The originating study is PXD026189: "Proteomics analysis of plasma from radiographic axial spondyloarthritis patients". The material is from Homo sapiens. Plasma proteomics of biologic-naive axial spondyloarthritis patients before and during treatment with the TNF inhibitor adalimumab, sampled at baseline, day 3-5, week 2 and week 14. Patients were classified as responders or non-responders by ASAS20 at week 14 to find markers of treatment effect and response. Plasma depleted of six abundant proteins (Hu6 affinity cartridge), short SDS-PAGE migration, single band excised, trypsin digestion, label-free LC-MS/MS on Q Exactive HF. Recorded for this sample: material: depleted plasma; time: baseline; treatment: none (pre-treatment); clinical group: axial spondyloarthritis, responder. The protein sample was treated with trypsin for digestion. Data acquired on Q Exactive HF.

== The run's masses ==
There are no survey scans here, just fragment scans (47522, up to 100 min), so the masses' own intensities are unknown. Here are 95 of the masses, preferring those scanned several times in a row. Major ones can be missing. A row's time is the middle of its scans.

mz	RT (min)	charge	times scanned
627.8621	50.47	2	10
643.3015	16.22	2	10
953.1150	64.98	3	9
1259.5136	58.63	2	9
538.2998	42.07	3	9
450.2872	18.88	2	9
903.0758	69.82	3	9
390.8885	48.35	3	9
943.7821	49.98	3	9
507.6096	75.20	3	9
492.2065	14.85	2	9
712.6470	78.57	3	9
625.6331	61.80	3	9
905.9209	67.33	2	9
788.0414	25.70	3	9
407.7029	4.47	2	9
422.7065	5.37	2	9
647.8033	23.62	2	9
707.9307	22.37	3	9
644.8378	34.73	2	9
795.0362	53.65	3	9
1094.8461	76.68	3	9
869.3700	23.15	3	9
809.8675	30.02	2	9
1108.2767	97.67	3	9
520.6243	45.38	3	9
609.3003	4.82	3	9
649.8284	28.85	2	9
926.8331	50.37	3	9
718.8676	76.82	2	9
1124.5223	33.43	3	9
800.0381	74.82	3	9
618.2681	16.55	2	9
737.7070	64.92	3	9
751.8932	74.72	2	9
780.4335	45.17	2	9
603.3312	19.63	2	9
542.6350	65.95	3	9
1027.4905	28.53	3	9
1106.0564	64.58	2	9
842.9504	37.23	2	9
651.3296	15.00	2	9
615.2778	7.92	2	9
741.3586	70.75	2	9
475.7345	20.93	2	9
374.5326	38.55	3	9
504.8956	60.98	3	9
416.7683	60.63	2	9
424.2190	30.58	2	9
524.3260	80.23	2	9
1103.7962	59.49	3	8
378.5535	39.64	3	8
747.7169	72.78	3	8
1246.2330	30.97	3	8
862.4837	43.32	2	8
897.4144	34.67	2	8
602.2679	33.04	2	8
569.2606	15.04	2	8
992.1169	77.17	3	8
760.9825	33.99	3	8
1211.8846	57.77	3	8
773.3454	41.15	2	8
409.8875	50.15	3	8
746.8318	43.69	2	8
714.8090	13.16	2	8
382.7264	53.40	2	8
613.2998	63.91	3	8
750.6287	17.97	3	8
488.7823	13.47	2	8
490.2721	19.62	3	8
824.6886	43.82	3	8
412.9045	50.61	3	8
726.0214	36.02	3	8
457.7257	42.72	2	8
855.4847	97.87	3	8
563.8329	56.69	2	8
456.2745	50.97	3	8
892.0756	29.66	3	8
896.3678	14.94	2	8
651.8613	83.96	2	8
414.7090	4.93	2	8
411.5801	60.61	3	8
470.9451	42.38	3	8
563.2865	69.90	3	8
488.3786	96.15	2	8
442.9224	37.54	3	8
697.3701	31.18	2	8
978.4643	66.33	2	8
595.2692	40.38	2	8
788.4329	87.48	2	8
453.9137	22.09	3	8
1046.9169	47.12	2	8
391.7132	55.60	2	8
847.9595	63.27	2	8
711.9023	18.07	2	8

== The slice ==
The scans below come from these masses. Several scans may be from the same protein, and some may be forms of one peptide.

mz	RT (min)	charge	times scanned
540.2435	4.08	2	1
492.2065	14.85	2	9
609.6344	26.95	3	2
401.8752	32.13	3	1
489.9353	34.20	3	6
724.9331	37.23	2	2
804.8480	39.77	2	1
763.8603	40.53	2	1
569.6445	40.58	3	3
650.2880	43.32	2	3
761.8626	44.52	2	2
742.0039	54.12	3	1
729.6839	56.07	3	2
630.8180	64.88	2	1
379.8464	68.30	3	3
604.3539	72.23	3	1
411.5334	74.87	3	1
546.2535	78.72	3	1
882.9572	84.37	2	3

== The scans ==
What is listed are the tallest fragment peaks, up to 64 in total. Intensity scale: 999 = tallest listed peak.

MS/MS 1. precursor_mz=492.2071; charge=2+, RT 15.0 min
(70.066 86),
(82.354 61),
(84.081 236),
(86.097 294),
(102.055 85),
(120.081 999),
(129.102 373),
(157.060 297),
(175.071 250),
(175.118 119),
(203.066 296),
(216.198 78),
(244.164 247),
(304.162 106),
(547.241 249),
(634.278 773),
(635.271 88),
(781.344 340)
Assignment: SDFSNEER (firm)
Source protein: Complement C1s subcomponent (C1S, P09871) (or a close relative)
Peaks accounted for:
(70.066 86) <none>,
(82.354 61) <none>,
(84.081 236) <none>,
(86.097 294) <none>,
(102.055 85) <immonium E>,
(120.081 999) <immonium F>,
(129.102 373) <none>,
(157.060 297) <none>,
(175.071 250) <a2>,
(175.118 119) <y1>,
(203.066 296) <b2>,
(216.198 78) <none>,
(244.164 247) <none>,
(304.162 106) <y2>,
(547.241 249) <y4>,
(634.278 773) <y5>,
(635.271 88) <none>,
(781.344 340) <y6>

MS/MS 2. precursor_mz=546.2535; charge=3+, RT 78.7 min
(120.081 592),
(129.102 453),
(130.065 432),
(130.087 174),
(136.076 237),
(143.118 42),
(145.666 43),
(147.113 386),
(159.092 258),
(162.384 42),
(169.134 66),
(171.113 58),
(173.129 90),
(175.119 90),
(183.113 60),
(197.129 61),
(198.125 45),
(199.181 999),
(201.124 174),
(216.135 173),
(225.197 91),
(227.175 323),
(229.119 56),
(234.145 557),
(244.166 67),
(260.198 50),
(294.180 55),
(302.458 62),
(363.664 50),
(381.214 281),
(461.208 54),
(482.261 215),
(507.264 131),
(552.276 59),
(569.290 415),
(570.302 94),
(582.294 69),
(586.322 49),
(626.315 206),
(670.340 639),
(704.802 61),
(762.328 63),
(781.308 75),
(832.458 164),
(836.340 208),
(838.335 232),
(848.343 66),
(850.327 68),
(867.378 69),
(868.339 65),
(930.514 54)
Assignment: LLDNWDSVTSTFSK plus an aluminium ion in place of three protons (+23.958 Da), site not determined (good)
Source protein: Apolipoprotein A-I (APOA1, P02647)
Peaks accounted for:
(120.081 592) <immonium F>,
(129.102 453) <y1-H2O>,
(130.065 432) <none>,
(130.087 174) <y1-NH3>,
(136.076 237) <none>,
(143.118 42) <none>,
(145.666 43) <none>,
(147.113 386) <y1>,
(159.092 258) <immonium W>,
(162.384 42) <none>,
(169.134 66) <none>,
(171.113 58) <none>,
(173.129 90) <int(VT-CO)>,
(175.119 90) <none>,
(183.113 60) <int(VT-H2O)>,
(197.129 61) <none>,
(198.125 45) <none>,
(199.181 999) <a2>,
(201.124 174) <int(VT)>,
(216.135 173) <y2-H2O>,
(225.197 91) <none>,
(227.175 323) <b2>,
(229.119 56) <none>,
(234.145 557) <y2>,
(244.166 67) <none>,
(260.198 50) <none>,
(294.180 55) <none>,
(302.458 62) <none>,
(363.664 50) <none>,
(381.214 281) <y3>,
(461.208 54) <none>,
(482.261 215) <y4>,
(507.264 131) <none>,
(552.276 59) <none>,
(569.290 415) <y5>,
(570.302 94) <none>,
(582.294 69) <none>,
(586.322 49) <none>,
(626.315 206) <none>,
(670.340 639) <y6>,
(704.802 61) <none>,
(762.328 63) <y13(2+)>,
(781.308 75) <b6>,
(832.458 164) <none>,
(836.340 208) <none>,
(838.335 232) <none>,
(848.343 66) <none>,
(850.327 68) <b7-H2O>,
(867.378 69) <none>,
(868.339 65) <b7>,
(930.514 54) <none>

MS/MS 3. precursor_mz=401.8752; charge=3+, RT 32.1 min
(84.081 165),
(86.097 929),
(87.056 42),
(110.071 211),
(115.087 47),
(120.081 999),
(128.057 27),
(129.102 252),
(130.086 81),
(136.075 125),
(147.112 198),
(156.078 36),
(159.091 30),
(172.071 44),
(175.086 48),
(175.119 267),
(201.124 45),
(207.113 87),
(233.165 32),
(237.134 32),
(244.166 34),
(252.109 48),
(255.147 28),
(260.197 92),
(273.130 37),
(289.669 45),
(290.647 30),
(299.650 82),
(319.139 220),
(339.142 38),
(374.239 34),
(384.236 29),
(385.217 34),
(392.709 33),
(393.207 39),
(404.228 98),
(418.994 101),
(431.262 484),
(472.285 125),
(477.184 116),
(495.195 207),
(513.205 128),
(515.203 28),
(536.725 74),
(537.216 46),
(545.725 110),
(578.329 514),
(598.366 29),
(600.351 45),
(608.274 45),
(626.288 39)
Assignment: GGHSSSLFGNIK (firm)
Source protein: Mannosyl-oligosaccharide 1,2-alpha-mannosidase IA (MAN1A1, P33908)
Peaks accounted for:
(84.081 165) <immonium K-NH3>,
(86.097 929) <immonium L/I>,
(87.056 42) <a2>,
(110.071 211) <immonium H>,
(115.087 47) <none>,
(120.081 999) <immonium F>,
(128.057 27) <none>,
(129.102 252) <y1-H2O>,
(130.086 81) <y1-NH3>,
(136.075 125) <none>,
(147.112 198) <y1>,
(156.078 36) <none>,
(159.091 30) <none>,
(172.071 44) <int(GN)>,
(175.086 48) <none>,
(175.119 267) <none>,
(201.124 45) <int(SL)>,
(207.113 87) <none>,
(233.165 32) <none>,
(237.134 32) <none>,
(244.166 34) <none>,
(252.109 48) <b3>,
(255.147 28) <none>,
(260.197 92) <y2>,
(273.130 37) <none>,
(289.669 45) <y5(2+)>,
(290.647 30) <none>,
(299.650 82) <none>,
(319.139 220) <int(FGN)>,
(339.142 38) <b4>,
(374.239 34) <y3>,
(384.236 29) <none>,
(385.217 34) <none>,
(392.709 33) <none>,
(393.207 39) <none>,
(404.228 98) <none>,
(418.994 101) <none>,
(431.262 484) <y4>,
(472.285 125) <none>,
(477.184 116) <none>,
(495.195 207) <b6-H2O>,
(513.205 128) <b6>,
(515.203 28) <none>,
(536.725 74) <none>,
(537.216 46) <none>,
(545.725 110) <none>,
(578.329 514) <y5>,
(598.366 29) <none>,
(600.351 45) <none>,
(608.274 45) <b7-H2O>,
(626.288 39) <b7>

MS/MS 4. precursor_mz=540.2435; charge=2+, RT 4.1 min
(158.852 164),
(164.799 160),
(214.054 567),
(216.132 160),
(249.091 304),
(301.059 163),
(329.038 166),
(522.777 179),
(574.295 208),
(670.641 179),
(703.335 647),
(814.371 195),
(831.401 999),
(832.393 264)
Assignment: TM(ox)QENSTPR (good)
Source protein: Complement C1s subcomponent (C1S, P09871)
Peaks accounted for:
(158.852 164) <none>,
(164.799 160) <none>,
(214.054 567) <none>,
(216.132 160) <none>,
(249.091 304) <b2>,
(301.059 163) <none>,
(329.038 166) <none>,
(522.777 179) <none>,
(574.295 208) <y5>,
(670.641 179) <none>,
(703.335 647) <y6>,
(814.371 195) <y7-NH3>,
(831.401 999) <y7>,
(832.393 264) <none>

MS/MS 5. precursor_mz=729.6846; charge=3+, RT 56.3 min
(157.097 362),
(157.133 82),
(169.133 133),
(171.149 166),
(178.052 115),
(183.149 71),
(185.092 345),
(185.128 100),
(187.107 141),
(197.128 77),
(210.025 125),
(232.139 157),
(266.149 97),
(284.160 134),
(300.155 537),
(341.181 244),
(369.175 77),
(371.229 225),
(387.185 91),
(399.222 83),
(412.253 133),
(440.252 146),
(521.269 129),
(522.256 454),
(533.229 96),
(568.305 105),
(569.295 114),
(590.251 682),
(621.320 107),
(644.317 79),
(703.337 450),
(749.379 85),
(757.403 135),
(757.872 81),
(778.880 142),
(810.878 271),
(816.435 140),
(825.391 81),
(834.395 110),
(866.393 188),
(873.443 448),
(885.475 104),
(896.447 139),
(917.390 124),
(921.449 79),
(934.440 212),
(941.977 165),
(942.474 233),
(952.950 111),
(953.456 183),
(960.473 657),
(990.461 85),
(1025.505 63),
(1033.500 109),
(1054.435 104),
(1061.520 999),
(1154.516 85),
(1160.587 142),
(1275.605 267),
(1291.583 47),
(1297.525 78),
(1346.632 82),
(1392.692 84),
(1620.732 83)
Assignment: SSNNPHSPIVEEFQVPYN(deam)K (fair)
Source protein: Complement C1s subcomponent (C1S, P09871), if the peptide is right
Peaks accounted for:
(157.097 362) <none>,
(157.133 82) <none>,
(169.133 133) <none>,
(171.149 166) <none>,
(178.052 115) <none>,
(183.149 71) <none>,
(185.092 345) <none>,
(185.128 100) <none>,
(187.107 141) <none>,
(197.128 77) <none>,
(210.025 125) <none>,
(232.139 157) <none>,
(266.149 97) <none>,
(284.160 134) <none>,
(300.155 537) <none>,
(341.181 244) <none>,
(369.175 77) <none>,
(371.229 225) <none>,
(387.185 91) <none>,
(399.222 83) <none>,
(412.253 133) <none>,
(440.252 146) <none>,
(521.269 129) <none>,
(522.256 454) <y4>,
(533.229 96) <none>,
(568.305 105) <none>,
(569.295 114) <none>,
(590.251 682) <none>,
(621.320 107) <y5>,
(644.317 79) <none>,
(703.337 450) <none>,
(749.379 85) <y6>,
(757.403 135) <none>,
(757.872 81) <none>,
(778.880 142) <none>,
(810.878 271) <none>,
(816.435 140) <none>,
(825.391 81) <none>,
(834.395 110) <none>,
(866.393 188) <none>,
(873.443 448) <none>,
(885.475 104) <none>,
(896.447 139) <y7>,
(917.390 124) <none>,
(921.449 79) <none>,
(934.440 212) <b9>,
(941.977 165) <none>,
(942.474 233) <none>,
(952.950 111) <none>,
(953.456 183) <none>,
(960.473 657) <none>,
(990.461 85) <none>,
(1025.505 63) <y8>,
(1033.500 109) <b10>,
(1054.435 104) <none>,
(1061.520 999) <none>,
(1154.516 85) <y9>,
(1160.587 142) <none>,
(1275.605 267) <none>,
(1291.583 47) <b12>,
(1297.525 78) <none>,
(1346.632 82) <none>,
(1392.692 84) <none>,
(1620.732 83) <none>

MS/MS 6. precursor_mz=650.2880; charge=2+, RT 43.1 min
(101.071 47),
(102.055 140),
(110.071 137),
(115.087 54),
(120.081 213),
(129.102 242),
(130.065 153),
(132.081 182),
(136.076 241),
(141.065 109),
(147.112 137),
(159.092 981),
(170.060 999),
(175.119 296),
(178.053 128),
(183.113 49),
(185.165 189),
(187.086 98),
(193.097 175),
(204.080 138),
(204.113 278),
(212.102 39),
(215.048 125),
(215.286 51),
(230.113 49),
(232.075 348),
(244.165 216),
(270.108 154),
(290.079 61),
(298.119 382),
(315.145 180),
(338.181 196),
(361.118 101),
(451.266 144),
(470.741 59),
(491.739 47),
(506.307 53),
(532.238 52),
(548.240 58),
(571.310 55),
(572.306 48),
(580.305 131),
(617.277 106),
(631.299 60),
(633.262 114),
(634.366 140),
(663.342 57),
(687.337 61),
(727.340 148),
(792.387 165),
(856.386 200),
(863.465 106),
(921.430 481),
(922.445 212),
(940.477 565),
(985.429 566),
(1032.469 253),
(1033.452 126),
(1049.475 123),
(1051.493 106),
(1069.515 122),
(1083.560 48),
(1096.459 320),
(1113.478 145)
Assignment: WQEEM(ox)ELYR (firm)
Source protein: Apolipoprotein A-I (APOA1, P02647)
Peaks accounted for:
(101.071 47) <immonium Q>,
(102.055 140) <immonium E>,
(110.071 137) <none>,
(115.087 54) <none>,
(120.081 213) <none>,
(129.102 242) <none>,
(130.065 153) <none>,
(132.081 182) <none>,
(136.076 241) <immonium Y>,
(141.065 109) <none>,
(147.112 137) <none>,
(159.092 981) <immonium W>,
(170.060 999) <none>,
(175.119 296) <y1>,
(178.053 128) <none>,
(183.113 49) <none>,
(185.165 189) <none>,
(187.086 98) <none>,
(193.097 175) <none>,
(204.080 138) <none>,
(204.113 278) <none>,
(212.102 39) <none>,
(215.048 125) <none>,
(215.286 51) <none>,
(230.113 49) <none>,
(232.075 348) <none>,
(244.165 216) <none>,
(270.108 154) <none>,
(290.079 61) <none>,
(298.119 382) <b2-NH3>,
(315.145 180) <b2>,
(338.181 196) <y2>,
(361.118 101) <none>,
(451.266 144) <y3>,
(470.741 59) <none>,
(491.739 47) <none>,
(506.307 53) <none>,
(532.238 52) <none>,
(548.240 58) <y8-H2O(2+)>,
(571.310 55) <none>,
(572.306 48) <none>,
(580.305 131) <y4>,
(617.277 106) <none>,
(631.299 60) <none>,
(633.262 114) <none>,
(634.366 140) <none>,
(663.342 57) <y5-CH4SO>,
(687.337 61) <none>,
(727.340 148) <y5>,
(792.387 165) <y6-CH4SO>,
(856.386 200) <y6>,
(863.465 106) <none>,
(921.430 481) <y7-CH4SO>,
(922.445 212) <none>,
(940.477 565) <none>,
(985.429 566) <y7>,
(1032.469 253) <none>,
(1033.452 126) <none>,
(1049.475 123) <none>,
(1051.493 106) <none>,
(1069.515 122) <none>,
(1083.560 48) <none>,
(1096.459 320) <y8-NH3>,
(1113.478 145) <y8>

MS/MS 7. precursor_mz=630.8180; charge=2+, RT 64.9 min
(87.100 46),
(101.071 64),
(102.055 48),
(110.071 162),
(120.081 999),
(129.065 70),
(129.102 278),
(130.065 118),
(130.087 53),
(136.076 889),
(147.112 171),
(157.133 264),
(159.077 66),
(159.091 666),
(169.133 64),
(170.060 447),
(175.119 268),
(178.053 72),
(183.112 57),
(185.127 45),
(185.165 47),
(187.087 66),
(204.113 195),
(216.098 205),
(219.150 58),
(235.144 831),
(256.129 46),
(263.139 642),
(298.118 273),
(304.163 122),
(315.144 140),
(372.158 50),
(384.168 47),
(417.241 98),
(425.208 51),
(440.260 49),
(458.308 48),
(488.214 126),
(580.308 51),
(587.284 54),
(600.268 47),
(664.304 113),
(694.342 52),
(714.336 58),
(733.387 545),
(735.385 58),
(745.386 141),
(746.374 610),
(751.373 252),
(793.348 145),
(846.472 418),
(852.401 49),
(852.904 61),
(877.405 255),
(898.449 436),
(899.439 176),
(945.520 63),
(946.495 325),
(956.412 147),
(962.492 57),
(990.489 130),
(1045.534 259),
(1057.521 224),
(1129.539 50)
Assignment: TNFDN(-nh3)DIALVR (speculative)
Source protein: Complement C1s subcomponent (C1S, P09871), if the peptide is right
Peaks accounted for:
(87.100 46) <none>,
(101.071 64) <none>,
(102.055 48) <none>,
(110.071 162) <none>,
(120.081 999) <immonium F>,
(129.065 70) <none>,
(129.102 278) <none>,
(130.065 118) <none>,
(130.087 53) <none>,
(136.076 889) <none>,
(147.112 171) <none>,
(157.133 264) <none>,
(159.077 66) <none>,
(159.091 666) <none>,
(169.133 64) <none>,
(170.060 447) <none>,
(175.119 268) <y1>,
(178.053 72) <none>,
(183.112 57) <none>,
(185.127 45) <none>,
(185.165 47) <none>,
(187.087 66) <none>,
(204.113 195) <none>,
(216.098 205) <b2>,
(219.150 58) <none>,
(235.144 831) <none>,
(256.129 46) <none>,
(263.139 642) <none>,
(298.118 273) <none>,
(304.163 122) <none>,
(315.144 140) <none>,
(372.158 50) <none>,
(384.168 47) <none>,
(417.241 98) <none>,
(425.208 51) <none>,
(440.260 49) <none>,
(458.308 48) <y4>,
(488.214 126) <none>,
(580.308 51) <none>,
(587.284 54) <none>,
(600.268 47) <none>,
(664.304 113) <none>,
(694.342 52) <none>,
(714.336 58) <none>,
(733.387 545) <none>,
(735.385 58) <none>,
(745.386 141) <none>,
(746.374 610) <none>,
(751.373 252) <none>,
(793.348 145) <none>,
(846.472 418) <none>,
(852.401 49) <none>,
(852.904 61) <none>,
(877.405 255) <none>,
(898.449 436) <none>,
(899.439 176) <none>,
(945.520 63) <none>,
(946.495 325) <none>,
(956.412 147) <none>,
(962.492 57) <none>,
(990.489 130) <none>,
(1045.534 259) <y9>,
(1057.521 224) <none>,
(1129.539 50) <none>

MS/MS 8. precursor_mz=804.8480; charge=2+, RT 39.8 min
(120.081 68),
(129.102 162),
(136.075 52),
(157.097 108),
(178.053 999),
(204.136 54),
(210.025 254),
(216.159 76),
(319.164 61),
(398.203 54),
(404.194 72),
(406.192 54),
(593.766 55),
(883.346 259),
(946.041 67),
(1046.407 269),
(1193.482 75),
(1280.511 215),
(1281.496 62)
Assignment: VGATSFYSTC(cam)Q(deam)SN(deam)GK (good)
Source protein: Complement C1s subcomponent (C1S, P09871)
Peaks accounted for:
(120.081 68) <immonium F>,
(129.102 162) <a2>,
(136.075 52) <immonium Y>,
(157.097 108) <b2>,
(178.053 999) <none>,
(204.136 54) <y2>,
(210.025 254) <none>,
(216.159 76) <none>,
(319.164 61) <y3>,
(398.203 54) <b5-H2O>,
(404.194 72) <none>,
(406.192 54) <y4>,
(593.766 55) <none>,
(883.346 259) <y8>,
(946.041 67) <none>,
(1046.407 269) <y9>,
(1193.482 75) <y10>,
(1280.511 215) <y11>,
(1281.496 62) <none>

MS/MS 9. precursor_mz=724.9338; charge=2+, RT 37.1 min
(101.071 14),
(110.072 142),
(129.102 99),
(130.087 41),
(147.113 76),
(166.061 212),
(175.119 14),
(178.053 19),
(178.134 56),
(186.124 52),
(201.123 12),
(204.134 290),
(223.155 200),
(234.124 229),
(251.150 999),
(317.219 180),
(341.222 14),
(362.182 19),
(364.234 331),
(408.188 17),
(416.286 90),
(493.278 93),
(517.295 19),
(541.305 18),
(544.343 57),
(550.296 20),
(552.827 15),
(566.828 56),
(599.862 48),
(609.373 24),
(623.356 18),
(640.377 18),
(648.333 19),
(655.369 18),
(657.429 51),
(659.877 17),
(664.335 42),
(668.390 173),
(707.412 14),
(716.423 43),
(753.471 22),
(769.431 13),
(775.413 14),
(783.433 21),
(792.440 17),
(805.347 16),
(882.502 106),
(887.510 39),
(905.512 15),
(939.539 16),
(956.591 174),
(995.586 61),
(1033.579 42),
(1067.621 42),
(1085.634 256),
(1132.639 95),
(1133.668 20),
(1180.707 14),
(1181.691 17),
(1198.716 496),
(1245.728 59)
Assignment: LHLEGNKLQVLGK (firm)
Source protein: Leucine-rich alpha-2-glycoprotein (LRG1, P02750)
Peaks accounted for:
(101.071 14) <immonium Q>,
(110.072 142) <immonium H>,
(129.102 99) <y1-H2O>,
(130.087 41) <y1-NH3>,
(147.113 76) <y1>,
(166.061 212) <none>,
(175.119 14) <none>,
(178.053 19) <none>,
(178.134 56) <none>,
(186.124 52) <y2-H2O>,
(201.123 12) <none>,
(204.134 290) <y2>,
(223.155 200) <a2>,
(234.124 229) <none>,
(251.150 999) <b2>,
(317.219 180) <y3>,
(341.222 14) <none>,
(362.182 19) <none>,
(364.234 331) <b3>,
(408.188 17) <none>,
(416.286 90) <y4>,
(493.278 93) <b4>,
(517.295 19) <b9(2+)>,
(541.305 18) <none>,
(544.343 57) <y5>,
(550.296 20) <b5>,
(552.827 15) <none>,
(566.828 56) <b10(2+)>,
(599.862 48) <y11(2+)>,
(609.373 24) <none>,
(623.356 18) <none>,
(640.377 18) <none>,
(648.333 19) <none>,
(655.369 18) <none>,
(657.429 51) <y6>,
(659.877 17) <y12-NH3(2+)>,
(664.335 42) <b6>,
(668.390 173) <y12(2+)>,
(707.412 14) <none>,
(716.423 43) <precursor-NH3(2+)>,
(753.471 22) <none>,
(769.431 13) <none>,
(775.413 14) <b7-NH3>,
(783.433 21) <none>,
(792.440 17) <b7>,
(805.347 16) <none>,
(882.502 106) <none>,
(887.510 39) <b8-H2O>,
(905.512 15) <b8>,
(939.539 16) <none>,
(956.591 174) <y9>,
(995.586 61) <none>,
(1033.579 42) <b9>,
(1067.621 42) <y10-H2O>,
(1085.634 256) <y10>,
(1132.639 95) <b10>,
(1133.668 20) <none>,
(1180.707 14) <y11-H2O>,
(1181.691 17) <y11-NH3>,
(1198.716 496) <y11>,
(1245.728 59) <b11>

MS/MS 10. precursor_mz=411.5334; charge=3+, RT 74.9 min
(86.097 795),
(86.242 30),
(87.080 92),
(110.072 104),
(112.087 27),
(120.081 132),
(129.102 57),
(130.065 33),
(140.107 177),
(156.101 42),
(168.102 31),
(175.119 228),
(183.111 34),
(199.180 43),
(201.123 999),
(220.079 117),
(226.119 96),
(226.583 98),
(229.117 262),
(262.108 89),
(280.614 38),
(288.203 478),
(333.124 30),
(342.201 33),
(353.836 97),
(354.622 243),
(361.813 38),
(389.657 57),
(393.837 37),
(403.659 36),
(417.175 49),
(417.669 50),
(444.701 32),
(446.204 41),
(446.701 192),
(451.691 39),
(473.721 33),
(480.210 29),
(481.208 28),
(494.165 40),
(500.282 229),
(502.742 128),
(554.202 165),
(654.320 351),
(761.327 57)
Assignment: DLLLPQPDLR, carrying an iron(III) ion in place of three protons (+52.911 Da) at an undetermined site (good)
Source protein: Leucine-rich alpha-2-glycoprotein (LRG1, P02750)
Peaks accounted for:
(86.097 795) <immonium L/I>,
(86.242 30) <none>,
(87.080 92) <none>,
(110.072 104) <none>,
(112.087 27) <immonium R-NH3>,
(120.081 132) <none>,
(129.102 57) <none>,
(130.065 33) <none>,
(140.107 177) <none>,
(156.101 42) <none>,
(168.102 31) <none>,
(175.119 228) <y1>,
(183.111 34) <none>,
(199.180 43) <none>,
(201.123 999) <a2>,
(220.079 117) <none>,
(226.119 96) <int(PQ)>,
(226.583 98) <none>,
(229.117 262) <b2>,
(262.108 89) <none>,
(280.614 38) <none>,
(288.203 478) <y2>,
(333.124 30) <none>,
(342.201 33) <b3>,
(353.836 97) <none>,
(354.622 243) <none>,
(361.813 38) <none>,
(389.657 57) <y6(2+)>,
(393.837 37) <none>,
(403.659 36) <none>,
(417.175 49) <none>,
(417.669 50) <none>,
(444.701 32) <none>,
(446.204 41) <y7(2+)>,
(446.701 192) <none>,
(451.691 39) <none>,
(473.721 33) <none>,
(480.210 29) <none>,
(481.208 28) <none>,
(494.165 40) <none>,
(500.282 229) <none>,
(502.742 128) <y8(2+)>,
(554.202 165) <none>,
(654.320 351) <none>,
(761.327 57) <none>

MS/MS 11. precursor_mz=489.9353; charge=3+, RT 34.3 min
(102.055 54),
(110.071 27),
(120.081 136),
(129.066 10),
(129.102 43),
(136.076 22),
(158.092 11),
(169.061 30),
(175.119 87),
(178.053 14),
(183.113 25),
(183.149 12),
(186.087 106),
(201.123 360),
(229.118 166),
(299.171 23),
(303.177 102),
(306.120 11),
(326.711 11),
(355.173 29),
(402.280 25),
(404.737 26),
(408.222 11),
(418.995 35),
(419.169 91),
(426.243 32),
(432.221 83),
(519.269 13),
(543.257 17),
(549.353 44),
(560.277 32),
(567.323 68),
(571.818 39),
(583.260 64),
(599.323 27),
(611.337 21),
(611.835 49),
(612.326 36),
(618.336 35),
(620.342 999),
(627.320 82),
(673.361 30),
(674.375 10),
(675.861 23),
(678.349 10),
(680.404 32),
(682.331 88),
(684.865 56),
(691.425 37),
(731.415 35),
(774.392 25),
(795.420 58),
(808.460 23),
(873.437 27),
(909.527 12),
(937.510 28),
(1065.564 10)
Assignment: VEPLRAELQEGAR (firm)
Source protein: Apolipoprotein A-I (APOA1, P02647)
Peaks accounted for:
(102.055 54) <immonium E>,
(110.071 27) <none>,
(120.081 136) <none>,
(129.066 10) <int(GA)>,
(129.102 43) <none>,
(136.076 22) <none>,
(158.092 11) <y1-NH3>,
(169.061 30) <none>,
(175.119 87) <y1>,
(178.053 14) <none>,
(183.113 25) <none>,
(183.149 12) <none>,
(186.087 106) <none>,
(201.123 360) <a2>,
(229.118 166) <b2>,
(299.171 23) <none>,
(303.177 102) <y3>,
(306.120 11) <none>,
(326.711 11) <none>,
(355.173 29) <none>,
(402.280 25) <none>,
(404.737 26) <none>,
(408.222 11) <none>,
(418.995 35) <none>,
(419.169 91) <none>,
(426.243 32) <none>,
(432.221 83) <y4>,
(519.269 13) <none>,
(543.257 17) <y5-NH3>,
(549.353 44) <none>,
(560.277 32) <y5>,
(567.323 68) <int(PLRAE)>,
(571.818 39) <y10(2+)>,
(583.260 64) <none>,
(599.323 27) <none>,
(611.337 21) <y11-H2O(2+)>,
(611.835 49) <none>,
(612.326 36) <none>,
(618.336 35) <none>,
(620.342 999) <y11(2+)>,
(627.320 82) <none>,
(673.361 30) <y6>,
(674.375 10) <none>,
(675.861 23) <y12-H2O(2+)>,
(678.349 10) <none>,
(680.404 32) <int(PLRAEL)>,
(682.331 88) <none>,
(684.865 56) <y12(2+)>,
(691.425 37) <none>,
(731.415 35) <none>,
(774.392 25) <none>,
(795.420 58) <none>,
(808.460 23) <none>,
(873.437 27) <y8>,
(909.527 12) <none>,
(937.510 28) <none>,
(1065.564 10) <none>

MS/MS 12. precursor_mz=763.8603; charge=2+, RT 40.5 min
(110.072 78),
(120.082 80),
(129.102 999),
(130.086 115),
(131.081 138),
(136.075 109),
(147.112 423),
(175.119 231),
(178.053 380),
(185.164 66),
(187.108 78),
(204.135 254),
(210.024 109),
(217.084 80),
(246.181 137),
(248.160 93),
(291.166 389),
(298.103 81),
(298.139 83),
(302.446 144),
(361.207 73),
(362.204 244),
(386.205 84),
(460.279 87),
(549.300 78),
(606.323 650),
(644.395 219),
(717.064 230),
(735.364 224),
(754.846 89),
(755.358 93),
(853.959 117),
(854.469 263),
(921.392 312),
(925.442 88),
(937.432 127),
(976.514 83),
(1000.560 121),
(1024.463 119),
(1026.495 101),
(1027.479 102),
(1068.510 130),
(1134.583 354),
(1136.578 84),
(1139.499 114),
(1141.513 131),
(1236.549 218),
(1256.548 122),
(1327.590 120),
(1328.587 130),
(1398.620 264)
Assignment: KAADDTW(kyn)EPFASGK (good)
Source protein: Transthyretin (TTR, P02766)
Peaks accounted for:
(110.072 78) <none>,
(120.082 80) <immonium F>,
(129.102 999) <y1-H2O>,
(130.086 115) <y1-NH3>,
(131.081 138) <none>,
(136.075 109) <none>,
(147.112 423) <y1>,
(175.119 231) <none>,
(178.053 380) <none>,
(185.164 66) <none>,
(187.108 78) <y2-NH3>,
(204.135 254) <y2>,
(210.024 109) <none>,
(217.084 80) <int(DT)>,
(246.181 137) <none>,
(248.160 93) <none>,
(291.166 389) <y3>,
(298.103 81) <none>,
(298.139 83) <none>,
(302.446 144) <none>,
(361.207 73) <none>,
(362.204 244) <y4>,
(386.205 84) <b4>,
(460.279 87) <none>,
(549.300 78) <none>,
(606.323 650) <y6>,
(644.395 219) <none>,
(717.064 230) <none>,
(735.364 224) <y7>,
(754.846 89) <precursor-H2O(2+)>,
(755.358 93) <precursor-NH3(2+)>,
(853.959 117) <none>,
(854.469 263) <none>,
(921.392 312) <b8>,
(925.442 88) <y8>,
(937.432 127) <none>,
(976.514 83) <none>,
(1000.560 121) <none>,
(1024.463 119) <none>,
(1026.495 101) <y9>,
(1027.479 102) <none>,
(1068.510 130) <none>,
(1134.583 354) <none>,
(1136.578 84) <none>,
(1139.499 114) <none>,
(1141.513 131) <y10>,
(1236.549 218) <b11>,
(1256.548 122) <y11>,
(1327.590 120) <y12>,
(1328.587 130) <y12 iso1>,
(1398.620 264) <y13>

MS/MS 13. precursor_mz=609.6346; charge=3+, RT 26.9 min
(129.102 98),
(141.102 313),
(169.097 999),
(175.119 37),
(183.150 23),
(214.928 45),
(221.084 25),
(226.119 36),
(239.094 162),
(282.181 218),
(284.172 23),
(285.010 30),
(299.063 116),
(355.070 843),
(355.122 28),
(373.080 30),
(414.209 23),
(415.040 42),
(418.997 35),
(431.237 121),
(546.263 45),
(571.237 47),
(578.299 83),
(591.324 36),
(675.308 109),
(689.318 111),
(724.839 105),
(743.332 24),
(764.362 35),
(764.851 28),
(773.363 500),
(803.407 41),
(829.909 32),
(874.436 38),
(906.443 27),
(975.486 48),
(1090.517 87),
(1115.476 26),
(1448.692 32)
Assignment: PALPAGTEDTAKEDAANR (firm)
Source protein: Gelsolin (GSN, P06396)
Peaks accounted for:
(129.102 98) <none>,
(141.102 313) <a2>,
(169.097 999) <b2>,
(175.119 37) <y1>,
(183.150 23) <none>,
(214.928 45) <none>,
(221.084 25) <none>,
(226.119 36) <int(PAG)>,
(239.094 162) <none>,
(282.181 218) <b3>,
(284.172 23) <none>,
(285.010 30) <none>,
(299.063 116) <none>,
(355.070 843) <none>,
(355.122 28) <none>,
(373.080 30) <none>,
(414.209 23) <y4-NH3>,
(415.040 42) <none>,
(418.997 35) <none>,
(431.237 121) <y4>,
(546.263 45) <y5>,
(571.237 47) <int(PAGTED)>,
(578.299 83) <none>,
(591.324 36) <none>,
(675.308 109) <y6>,
(689.318 111) <y13(2+)>,
(724.839 105) <y14(2+)>,
(743.332 24) <none>,
(764.362 35) <y15-H2O(2+)>,
(764.851 28) <y15-NH3(2+)>,
(773.363 500) <y15(2+)>,
(803.407 41) <y7>,
(829.909 32) <y16(2+)>,
(874.436 38) <y8>,
(906.443 27) <none>,
(975.486 48) <y9>,
(1090.517 87) <y10>,
(1115.476 26) <none>,
(1448.692 32) <none>

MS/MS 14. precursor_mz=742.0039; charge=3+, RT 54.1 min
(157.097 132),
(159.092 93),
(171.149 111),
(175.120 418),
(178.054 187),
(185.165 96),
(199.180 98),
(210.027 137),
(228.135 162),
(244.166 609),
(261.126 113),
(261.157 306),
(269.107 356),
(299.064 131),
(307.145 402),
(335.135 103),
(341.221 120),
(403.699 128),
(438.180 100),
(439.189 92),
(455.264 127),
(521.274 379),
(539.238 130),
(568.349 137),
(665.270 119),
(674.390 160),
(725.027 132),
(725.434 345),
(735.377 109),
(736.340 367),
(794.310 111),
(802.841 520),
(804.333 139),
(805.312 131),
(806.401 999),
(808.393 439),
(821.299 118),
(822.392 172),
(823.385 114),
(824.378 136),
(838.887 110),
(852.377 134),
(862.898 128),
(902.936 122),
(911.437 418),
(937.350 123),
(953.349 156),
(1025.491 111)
Assignment: SSNNPHSPIVEEFQVPYNK + a calcium ion in place of two protons (+37.947 Da) (site open) (tentative)
Source protein: Complement C1s subcomponent (C1S, P09871), if the peptide is right
Peaks accounted for:
(157.097 132) <none>,
(159.092 93) <none>,
(171.149 111) <none>,
(175.120 418) <none>,
(178.054 187) <none>,
(185.165 96) <none>,
(199.180 98) <none>,
(210.027 137) <none>,
(228.135 162) <none>,
(244.166 609) <none>,
(261.126 113) <none>,
(261.157 306) <y2>,
(269.107 356) <none>,
(299.064 131) <none>,
(307.145 402) <none>,
(335.135 103) <none>,
(341.221 120) <none>,
(403.699 128) <none>,
(438.180 100) <none>,
(439.189 92) <none>,
(455.264 127) <none>,
(521.274 379) <y4>,
(539.238 130) <none>,
(568.349 137) <none>,
(665.270 119) <b12(2+)>,
(674.390 160) <none>,
(725.027 132) <none>,
(725.434 345) <none>,
(735.377 109) <none>,
(736.340 367) <precursor-NH3(3+)>,
(794.310 111) <none>,
(802.841 520) <b14(2+)>,
(804.333 139) <b8-NH3>,
(805.312 131) <none>,
(806.401 999) <none>,
(808.393 439) <none>,
(821.299 118) <none>,
(822.392 172) <none>,
(823.385 114) <none>,
(824.378 136) <none>,
(838.887 110) <none>,
(852.377 134) <b15(2+)>,
(862.898 128) <y14(2+)>,
(902.936 122) <none>,
(911.437 418) <y15(2+)>,
(937.350 123) <none>,
(953.349 156) <none>,
(1025.491 111) <y17(2+)>

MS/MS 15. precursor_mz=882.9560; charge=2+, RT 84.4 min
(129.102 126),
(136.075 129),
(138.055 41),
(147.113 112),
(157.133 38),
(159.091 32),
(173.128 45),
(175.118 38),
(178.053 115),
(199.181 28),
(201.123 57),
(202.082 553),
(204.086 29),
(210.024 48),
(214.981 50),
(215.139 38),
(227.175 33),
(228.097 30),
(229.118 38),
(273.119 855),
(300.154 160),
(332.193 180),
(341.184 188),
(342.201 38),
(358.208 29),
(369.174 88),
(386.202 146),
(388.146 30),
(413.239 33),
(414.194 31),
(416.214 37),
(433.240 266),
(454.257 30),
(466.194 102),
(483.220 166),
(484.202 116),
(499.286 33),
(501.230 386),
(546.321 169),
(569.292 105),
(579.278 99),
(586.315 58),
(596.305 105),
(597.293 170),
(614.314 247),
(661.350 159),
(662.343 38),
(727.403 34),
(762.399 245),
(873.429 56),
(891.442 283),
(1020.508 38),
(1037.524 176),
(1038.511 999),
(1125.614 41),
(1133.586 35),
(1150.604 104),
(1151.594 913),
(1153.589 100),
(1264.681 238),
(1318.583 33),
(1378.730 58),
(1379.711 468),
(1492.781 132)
Assignment: SNALDIIFQ(deam)TDLTGQK (firm)
Source protein: Complement C1s subcomponent (C1S, P09871)
Peaks accounted for:
(129.102 126) <y1-H2O>,
(136.075 129) <none>,
(138.055 41) <none>,
(147.113 112) <y1>,
(157.133 38) <none>,
(159.091 32) <none>,
(173.128 45) <none>,
(175.118 38) <none>,
(178.053 115) <none>,
(199.181 28) <int(II-CO)>,
(201.123 57) <int(LD-CO)>,
(202.082 553) <b2>,
(204.086 29) <none>,
(210.024 48) <none>,
(214.981 50) <none>,
(215.139 38) <int(LT)>,
(227.175 33) <int(II)>,
(228.097 30) <none>,
(229.118 38) <int(LD)>,
(273.119 855) <b3>,
(300.154 160) <int(ALD)>,
(332.193 180) <y3>,
(341.184 188) <none>,
(342.201 38) <int(LDI)>,
(358.208 29) <a4>,
(369.174 88) <b4-NH3>,
(386.202 146) <b4>,
(388.146 30) <none>,
(413.239 33) <int(ALDI)>,
(414.194 31) <none>,
(416.214 37) <y4-NH3>,
(433.240 266) <y4>,
(454.257 30) <none>,
(466.194 102) <none>,
(483.220 166) <b5-H2O>,
(484.202 116) <b5-NH3>,
(499.286 33) <none>,
(501.230 386) <b5>,
(546.321 169) <y5>,
(569.292 105) <none>,
(579.278 99) <none>,
(586.315 58) <a6>,
(596.305 105) <b6-H2O>,
(597.293 170) <b6-NH3>,
(614.314 247) <b6>,
(661.350 159) <y6>,
(662.343 38) <none>,
(727.403 34) <b7>,
(762.399 245) <y7>,
(873.429 56) <y8-H2O>,
(891.442 283) <y8>,
(1020.508 38) <y9-H2O>,
(1037.524 176) <none>,
(1038.511 999) <y9>,
(1125.614 41) <none>,
(1133.586 35) <y10-H2O>,
(1150.604 104) <none>,
(1151.594 913) <y10>,
(1153.589 100) <none>,
(1264.681 238) <y11>,
(1318.583 33) <none>,
(1378.730 58) <none>,
(1379.711 468) <y12>,
(1492.781 132) <y13>

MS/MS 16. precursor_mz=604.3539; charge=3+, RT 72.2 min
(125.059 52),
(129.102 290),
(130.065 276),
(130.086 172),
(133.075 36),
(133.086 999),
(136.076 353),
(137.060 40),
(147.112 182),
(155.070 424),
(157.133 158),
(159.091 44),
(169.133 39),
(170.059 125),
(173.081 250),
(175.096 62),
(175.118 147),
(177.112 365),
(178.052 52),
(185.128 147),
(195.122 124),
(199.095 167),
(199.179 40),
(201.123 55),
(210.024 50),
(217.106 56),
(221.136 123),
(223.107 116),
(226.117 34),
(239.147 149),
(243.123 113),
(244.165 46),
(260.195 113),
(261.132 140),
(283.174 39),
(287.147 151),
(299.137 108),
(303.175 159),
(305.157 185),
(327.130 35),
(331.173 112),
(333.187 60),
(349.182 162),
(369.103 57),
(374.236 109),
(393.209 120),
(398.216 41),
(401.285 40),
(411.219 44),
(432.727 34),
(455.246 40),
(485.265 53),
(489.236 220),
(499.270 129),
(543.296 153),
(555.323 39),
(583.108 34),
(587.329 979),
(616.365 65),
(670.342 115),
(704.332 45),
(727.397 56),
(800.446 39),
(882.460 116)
Assignment: unidentified

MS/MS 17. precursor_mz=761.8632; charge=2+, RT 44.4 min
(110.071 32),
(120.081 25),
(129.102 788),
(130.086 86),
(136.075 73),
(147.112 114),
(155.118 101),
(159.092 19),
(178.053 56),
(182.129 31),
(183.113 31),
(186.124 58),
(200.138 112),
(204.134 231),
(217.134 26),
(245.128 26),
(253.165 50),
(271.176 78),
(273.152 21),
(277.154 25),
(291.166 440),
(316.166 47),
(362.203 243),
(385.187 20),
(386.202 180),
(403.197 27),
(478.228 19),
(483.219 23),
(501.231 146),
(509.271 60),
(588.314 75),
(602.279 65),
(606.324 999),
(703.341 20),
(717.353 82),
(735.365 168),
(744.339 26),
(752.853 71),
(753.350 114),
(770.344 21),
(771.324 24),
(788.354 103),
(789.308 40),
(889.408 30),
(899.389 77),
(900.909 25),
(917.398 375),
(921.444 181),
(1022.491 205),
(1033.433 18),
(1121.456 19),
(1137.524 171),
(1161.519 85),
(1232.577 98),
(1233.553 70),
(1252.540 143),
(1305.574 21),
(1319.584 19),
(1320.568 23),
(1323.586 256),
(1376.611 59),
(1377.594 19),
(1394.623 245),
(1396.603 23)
Relative to scan 12, this peptide measures about 3.99 Da lighter. The peaks in common include scan 12's b4, y1, y2, y3, y4, y6 and y7. Shifted by that mass: scan 12's b8 to 917.398, y8 to 921.444, y9 to 1022.491, y10 to 1137.524, y11 to 1252.540.
Assignment: KAADDTWEPFASGK (firm)
Source protein: Transthyretin (TTR, P02766)
Peaks accounted for:
(110.071 32) <none>,
(120.081 25) <immonium F>,
(129.102 788) <y1-H2O>,
(130.086 86) <y1-NH3>,
(136.075 73) <none>,
(147.112 114) <y1>,
(155.118 101) <none>,
(159.092 19) <immonium W>,
(178.053 56) <none>,
(182.129 31) <b2-H2O>,
(183.113 31) <b2-NH3>,
(186.124 58) <y2-H2O>,
(200.138 112) <b2>,
(204.134 231) <y2>,
(217.134 26) <int(PF-CO)>,
(245.128 26) <int(PF)>,
(253.165 50) <b3-H2O>,
(271.176 78) <b3>,
(273.152 21) <y3-H2O>,
(277.154 25) <none>,
(291.166 440) <y3>,
(316.166 47) <int(PFA)>,
(362.203 243) <y4>,
(385.187 20) <none>,
(386.202 180) <b4>,
(403.197 27) <int(PFAS)>,
(478.228 19) <none>,
(483.219 23) <b5-H2O>,
(501.231 146) <b5>,
(509.271 60) <y5>,
(588.314 75) <y6-H2O>,
(602.279 65) <b6>,
(606.324 999) <y6>,
(703.341 20) <none>,
(717.353 82) <y7-H2O>,
(735.365 168) <y7>,
(744.339 26) <none>,
(752.853 71) <precursor-H2O(2+)>,
(753.350 114) <precursor-NH3(2+)>,
(770.344 21) <b7-H2O>,
(771.324 24) <b7-NH3>,
(788.354 103) <b7>,
(789.308 40) <none>,
(889.408 30) <a8>,
(899.389 77) <b8-H2O>,
(900.909 25) <none>,
(917.398 375) <b8>,
(921.444 181) <y8>,
(1022.491 205) <y9>,
(1033.433 18) <none>,
(1121.456 19) <none>,
(1137.524 171) <y10>,
(1161.519 85) <b10>,
(1232.577 98) <none>,
(1233.553 70) <none>,
(1252.540 143) <y11>,
(1305.574 21) <y12-H2O>,
(1319.584 19) <b12>,
(1320.568 23) <none>,
(1323.586 256) <y12>,
(1376.611 59) <b13>,
(1377.594 19) <y13-NH3>,
(1394.623 245) <y13>,
(1396.603 23) <none>

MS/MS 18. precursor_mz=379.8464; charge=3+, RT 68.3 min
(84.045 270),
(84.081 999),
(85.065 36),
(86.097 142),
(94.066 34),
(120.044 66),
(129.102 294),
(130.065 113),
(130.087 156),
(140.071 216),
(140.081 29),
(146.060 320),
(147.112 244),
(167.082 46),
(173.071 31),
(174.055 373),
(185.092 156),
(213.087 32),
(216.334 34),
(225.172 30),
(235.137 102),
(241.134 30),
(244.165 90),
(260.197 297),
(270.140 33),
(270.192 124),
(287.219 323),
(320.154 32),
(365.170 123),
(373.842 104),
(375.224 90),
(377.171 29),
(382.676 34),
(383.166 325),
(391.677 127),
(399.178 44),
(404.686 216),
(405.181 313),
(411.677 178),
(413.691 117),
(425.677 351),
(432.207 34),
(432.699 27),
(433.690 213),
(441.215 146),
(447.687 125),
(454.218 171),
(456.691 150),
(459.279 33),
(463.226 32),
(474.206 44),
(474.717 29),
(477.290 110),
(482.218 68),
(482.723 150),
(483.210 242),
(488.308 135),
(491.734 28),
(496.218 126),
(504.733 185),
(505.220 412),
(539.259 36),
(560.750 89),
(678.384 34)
Assignment: unassigned

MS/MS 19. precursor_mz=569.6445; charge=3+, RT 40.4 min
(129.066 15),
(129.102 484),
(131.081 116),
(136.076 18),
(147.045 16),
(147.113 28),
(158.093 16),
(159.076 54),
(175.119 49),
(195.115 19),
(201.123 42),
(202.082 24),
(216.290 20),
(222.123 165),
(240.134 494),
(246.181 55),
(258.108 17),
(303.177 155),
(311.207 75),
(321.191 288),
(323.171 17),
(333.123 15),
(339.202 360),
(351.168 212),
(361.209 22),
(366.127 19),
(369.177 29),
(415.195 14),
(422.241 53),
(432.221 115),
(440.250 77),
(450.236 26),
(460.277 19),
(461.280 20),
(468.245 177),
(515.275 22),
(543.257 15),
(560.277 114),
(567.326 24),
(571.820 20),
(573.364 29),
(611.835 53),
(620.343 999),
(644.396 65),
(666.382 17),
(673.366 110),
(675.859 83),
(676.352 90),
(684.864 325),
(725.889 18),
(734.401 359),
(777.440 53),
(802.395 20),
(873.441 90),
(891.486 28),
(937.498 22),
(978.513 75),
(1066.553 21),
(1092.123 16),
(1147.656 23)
Against scan 11, this peptide measures about 239.13 Da heavier. The peaks in common include scan 11's y3, y4, y5, y6, y8, y10(2+), y11(2+) and y12(2+). Shifted by that mass: scan 11's b2 to 468.245 (b4 here).
Assignment: (pyro)-QKVEPLRAELQEGAR (firm)
Source protein: Apolipoprotein A-I (APOA1, P02647)
Peaks accounted for:
(129.066 15) <int(GA)>,
(129.102 484) <none>,
(131.081 116) <none>,
(136.076 18) <none>,
(147.045 16) <none>,
(147.113 28) <none>,
(158.093 16) <y1-NH3>,
(159.076 54) <none>,
(175.119 49) <y1>,
(195.115 19) <none>,
(201.123 42) <none>,
(202.082 24) <none>,
(216.290 20) <none>,
(222.123 165) <b2-H2O>,
(240.134 494) <b2>,
(246.181 55) <none>,
(258.108 17) <int(QE)>,
(303.177 155) <y3>,
(311.207 75) <a3>,
(321.191 288) <b3-H2O>,
(323.171 17) <none>,
(333.123 15) <none>,
(339.202 360) <b3>,
(351.168 212) <none>,
(361.209 22) <none>,
(366.127 19) <none>,
(369.177 29) <none>,
(415.195 14) <y4-NH3>,
(422.241 53) <none>,
(432.221 115) <y4>,
(440.250 77) <a4>,
(450.236 26) <b4-H2O>,
(460.277 19) <none>,
(461.280 20) <none>,
(468.245 177) <b4>,
(515.275 22) <y9(2+)>,
(543.257 15) <y5-NH3>,
(560.277 114) <y5>,
(567.326 24) <int(PLRAE)>,
(571.820 20) <y10(2+)>,
(573.364 29) <none>,
(611.835 53) <y11-NH3(2+)>,
(620.343 999) <y11(2+)>,
(644.396 65) <none>,
(666.382 17) <none>,
(673.366 110) <y6>,
(675.859 83) <y12-H2O(2+)>,
(676.352 90) <y12-NH3(2+)>,
(684.864 325) <y12(2+)>,
(725.889 18) <y13-NH3(2+)>,
(734.401 359) <y13(2+)>,
(777.440 53) <none>,
(802.395 20) <none>,
(873.441 90) <y8>,
(891.486 28) <none>,
(937.498 22) <none>,
(978.513 75) <none>,
(1066.553 21) <none>,
(1092.123 16) <none>,
(1147.656 23) <b10>

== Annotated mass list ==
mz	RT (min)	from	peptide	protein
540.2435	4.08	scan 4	TM(ox)QENSTPR	C1S
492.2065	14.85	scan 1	SDFSNEER	C1S (or a close relative)
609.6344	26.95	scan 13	PALPAGTEDTAKEDAANR	GSN
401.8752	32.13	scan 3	GGHSSSLFGNIK	MAN1A1
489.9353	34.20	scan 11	VEPLRAELQEGAR	APOA1
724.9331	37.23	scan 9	LHLEGNKLQVLGK	LRG1
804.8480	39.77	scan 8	VGATSFYSTC(cam)Q(deam)SN(deam)GK	C1S
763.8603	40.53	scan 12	KAADDTW(kyn)EPFASGK	TTR
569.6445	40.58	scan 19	(pyro)-QKVEPLRAELQEGAR	APOA1
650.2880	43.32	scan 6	WQEEM(ox)ELYR	APOA1
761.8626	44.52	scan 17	KAADDTWEPFASGK	TTR
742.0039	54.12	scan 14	SSNNPHSPIVEEFQVPYNK with a calcium ion in place of two protons (+37.947 Da) (unlocalised) (only a guess)	C1S, if the peptide is right
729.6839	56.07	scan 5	SSNNPHSPIVEEFQVPYN(deam)K (uncertain)	C1S, if the peptide is right
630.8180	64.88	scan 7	TNFDN(-nh3)DIALVR (only a guess)	C1S, if the peptide is right
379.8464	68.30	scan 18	unknown	-
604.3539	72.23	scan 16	unknown	-
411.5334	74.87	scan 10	DLLLPQPDLR plus an iron(III) ion in place of three protons (+52.911 Da), site not determined	LRG1
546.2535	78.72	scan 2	LLDNWDSVTSTFSK + an aluminium ion in place of three protons (+23.958 Da) (site open)	APOA1
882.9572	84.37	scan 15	SNALDIIFQ(deam)TDLTGQK	C1S

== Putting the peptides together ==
- Scans 1, 4, 8 and 15: 4 peptides of Complement C1s subcomponent (C1S, P09871). These scans cover residues 112-119, 265-280, 332-346 and 678-686 of its 688 residues. 1 of the peptides could also come from a close relative. Scans 5, 7 and 14 may belong here too.
- Scans 2, 6, 11 and 19: 4 peptides of Apolipoprotein A-I (APOA1, P02647). These scans cover residues 70-83 and 132-155 of its 267 residues.
- Scans 9 and 10: 2 peptides of Leucine-rich alpha-2-glycoprotein (LRG1, P02750). These scans cover residues 217-239 of its 347 residues.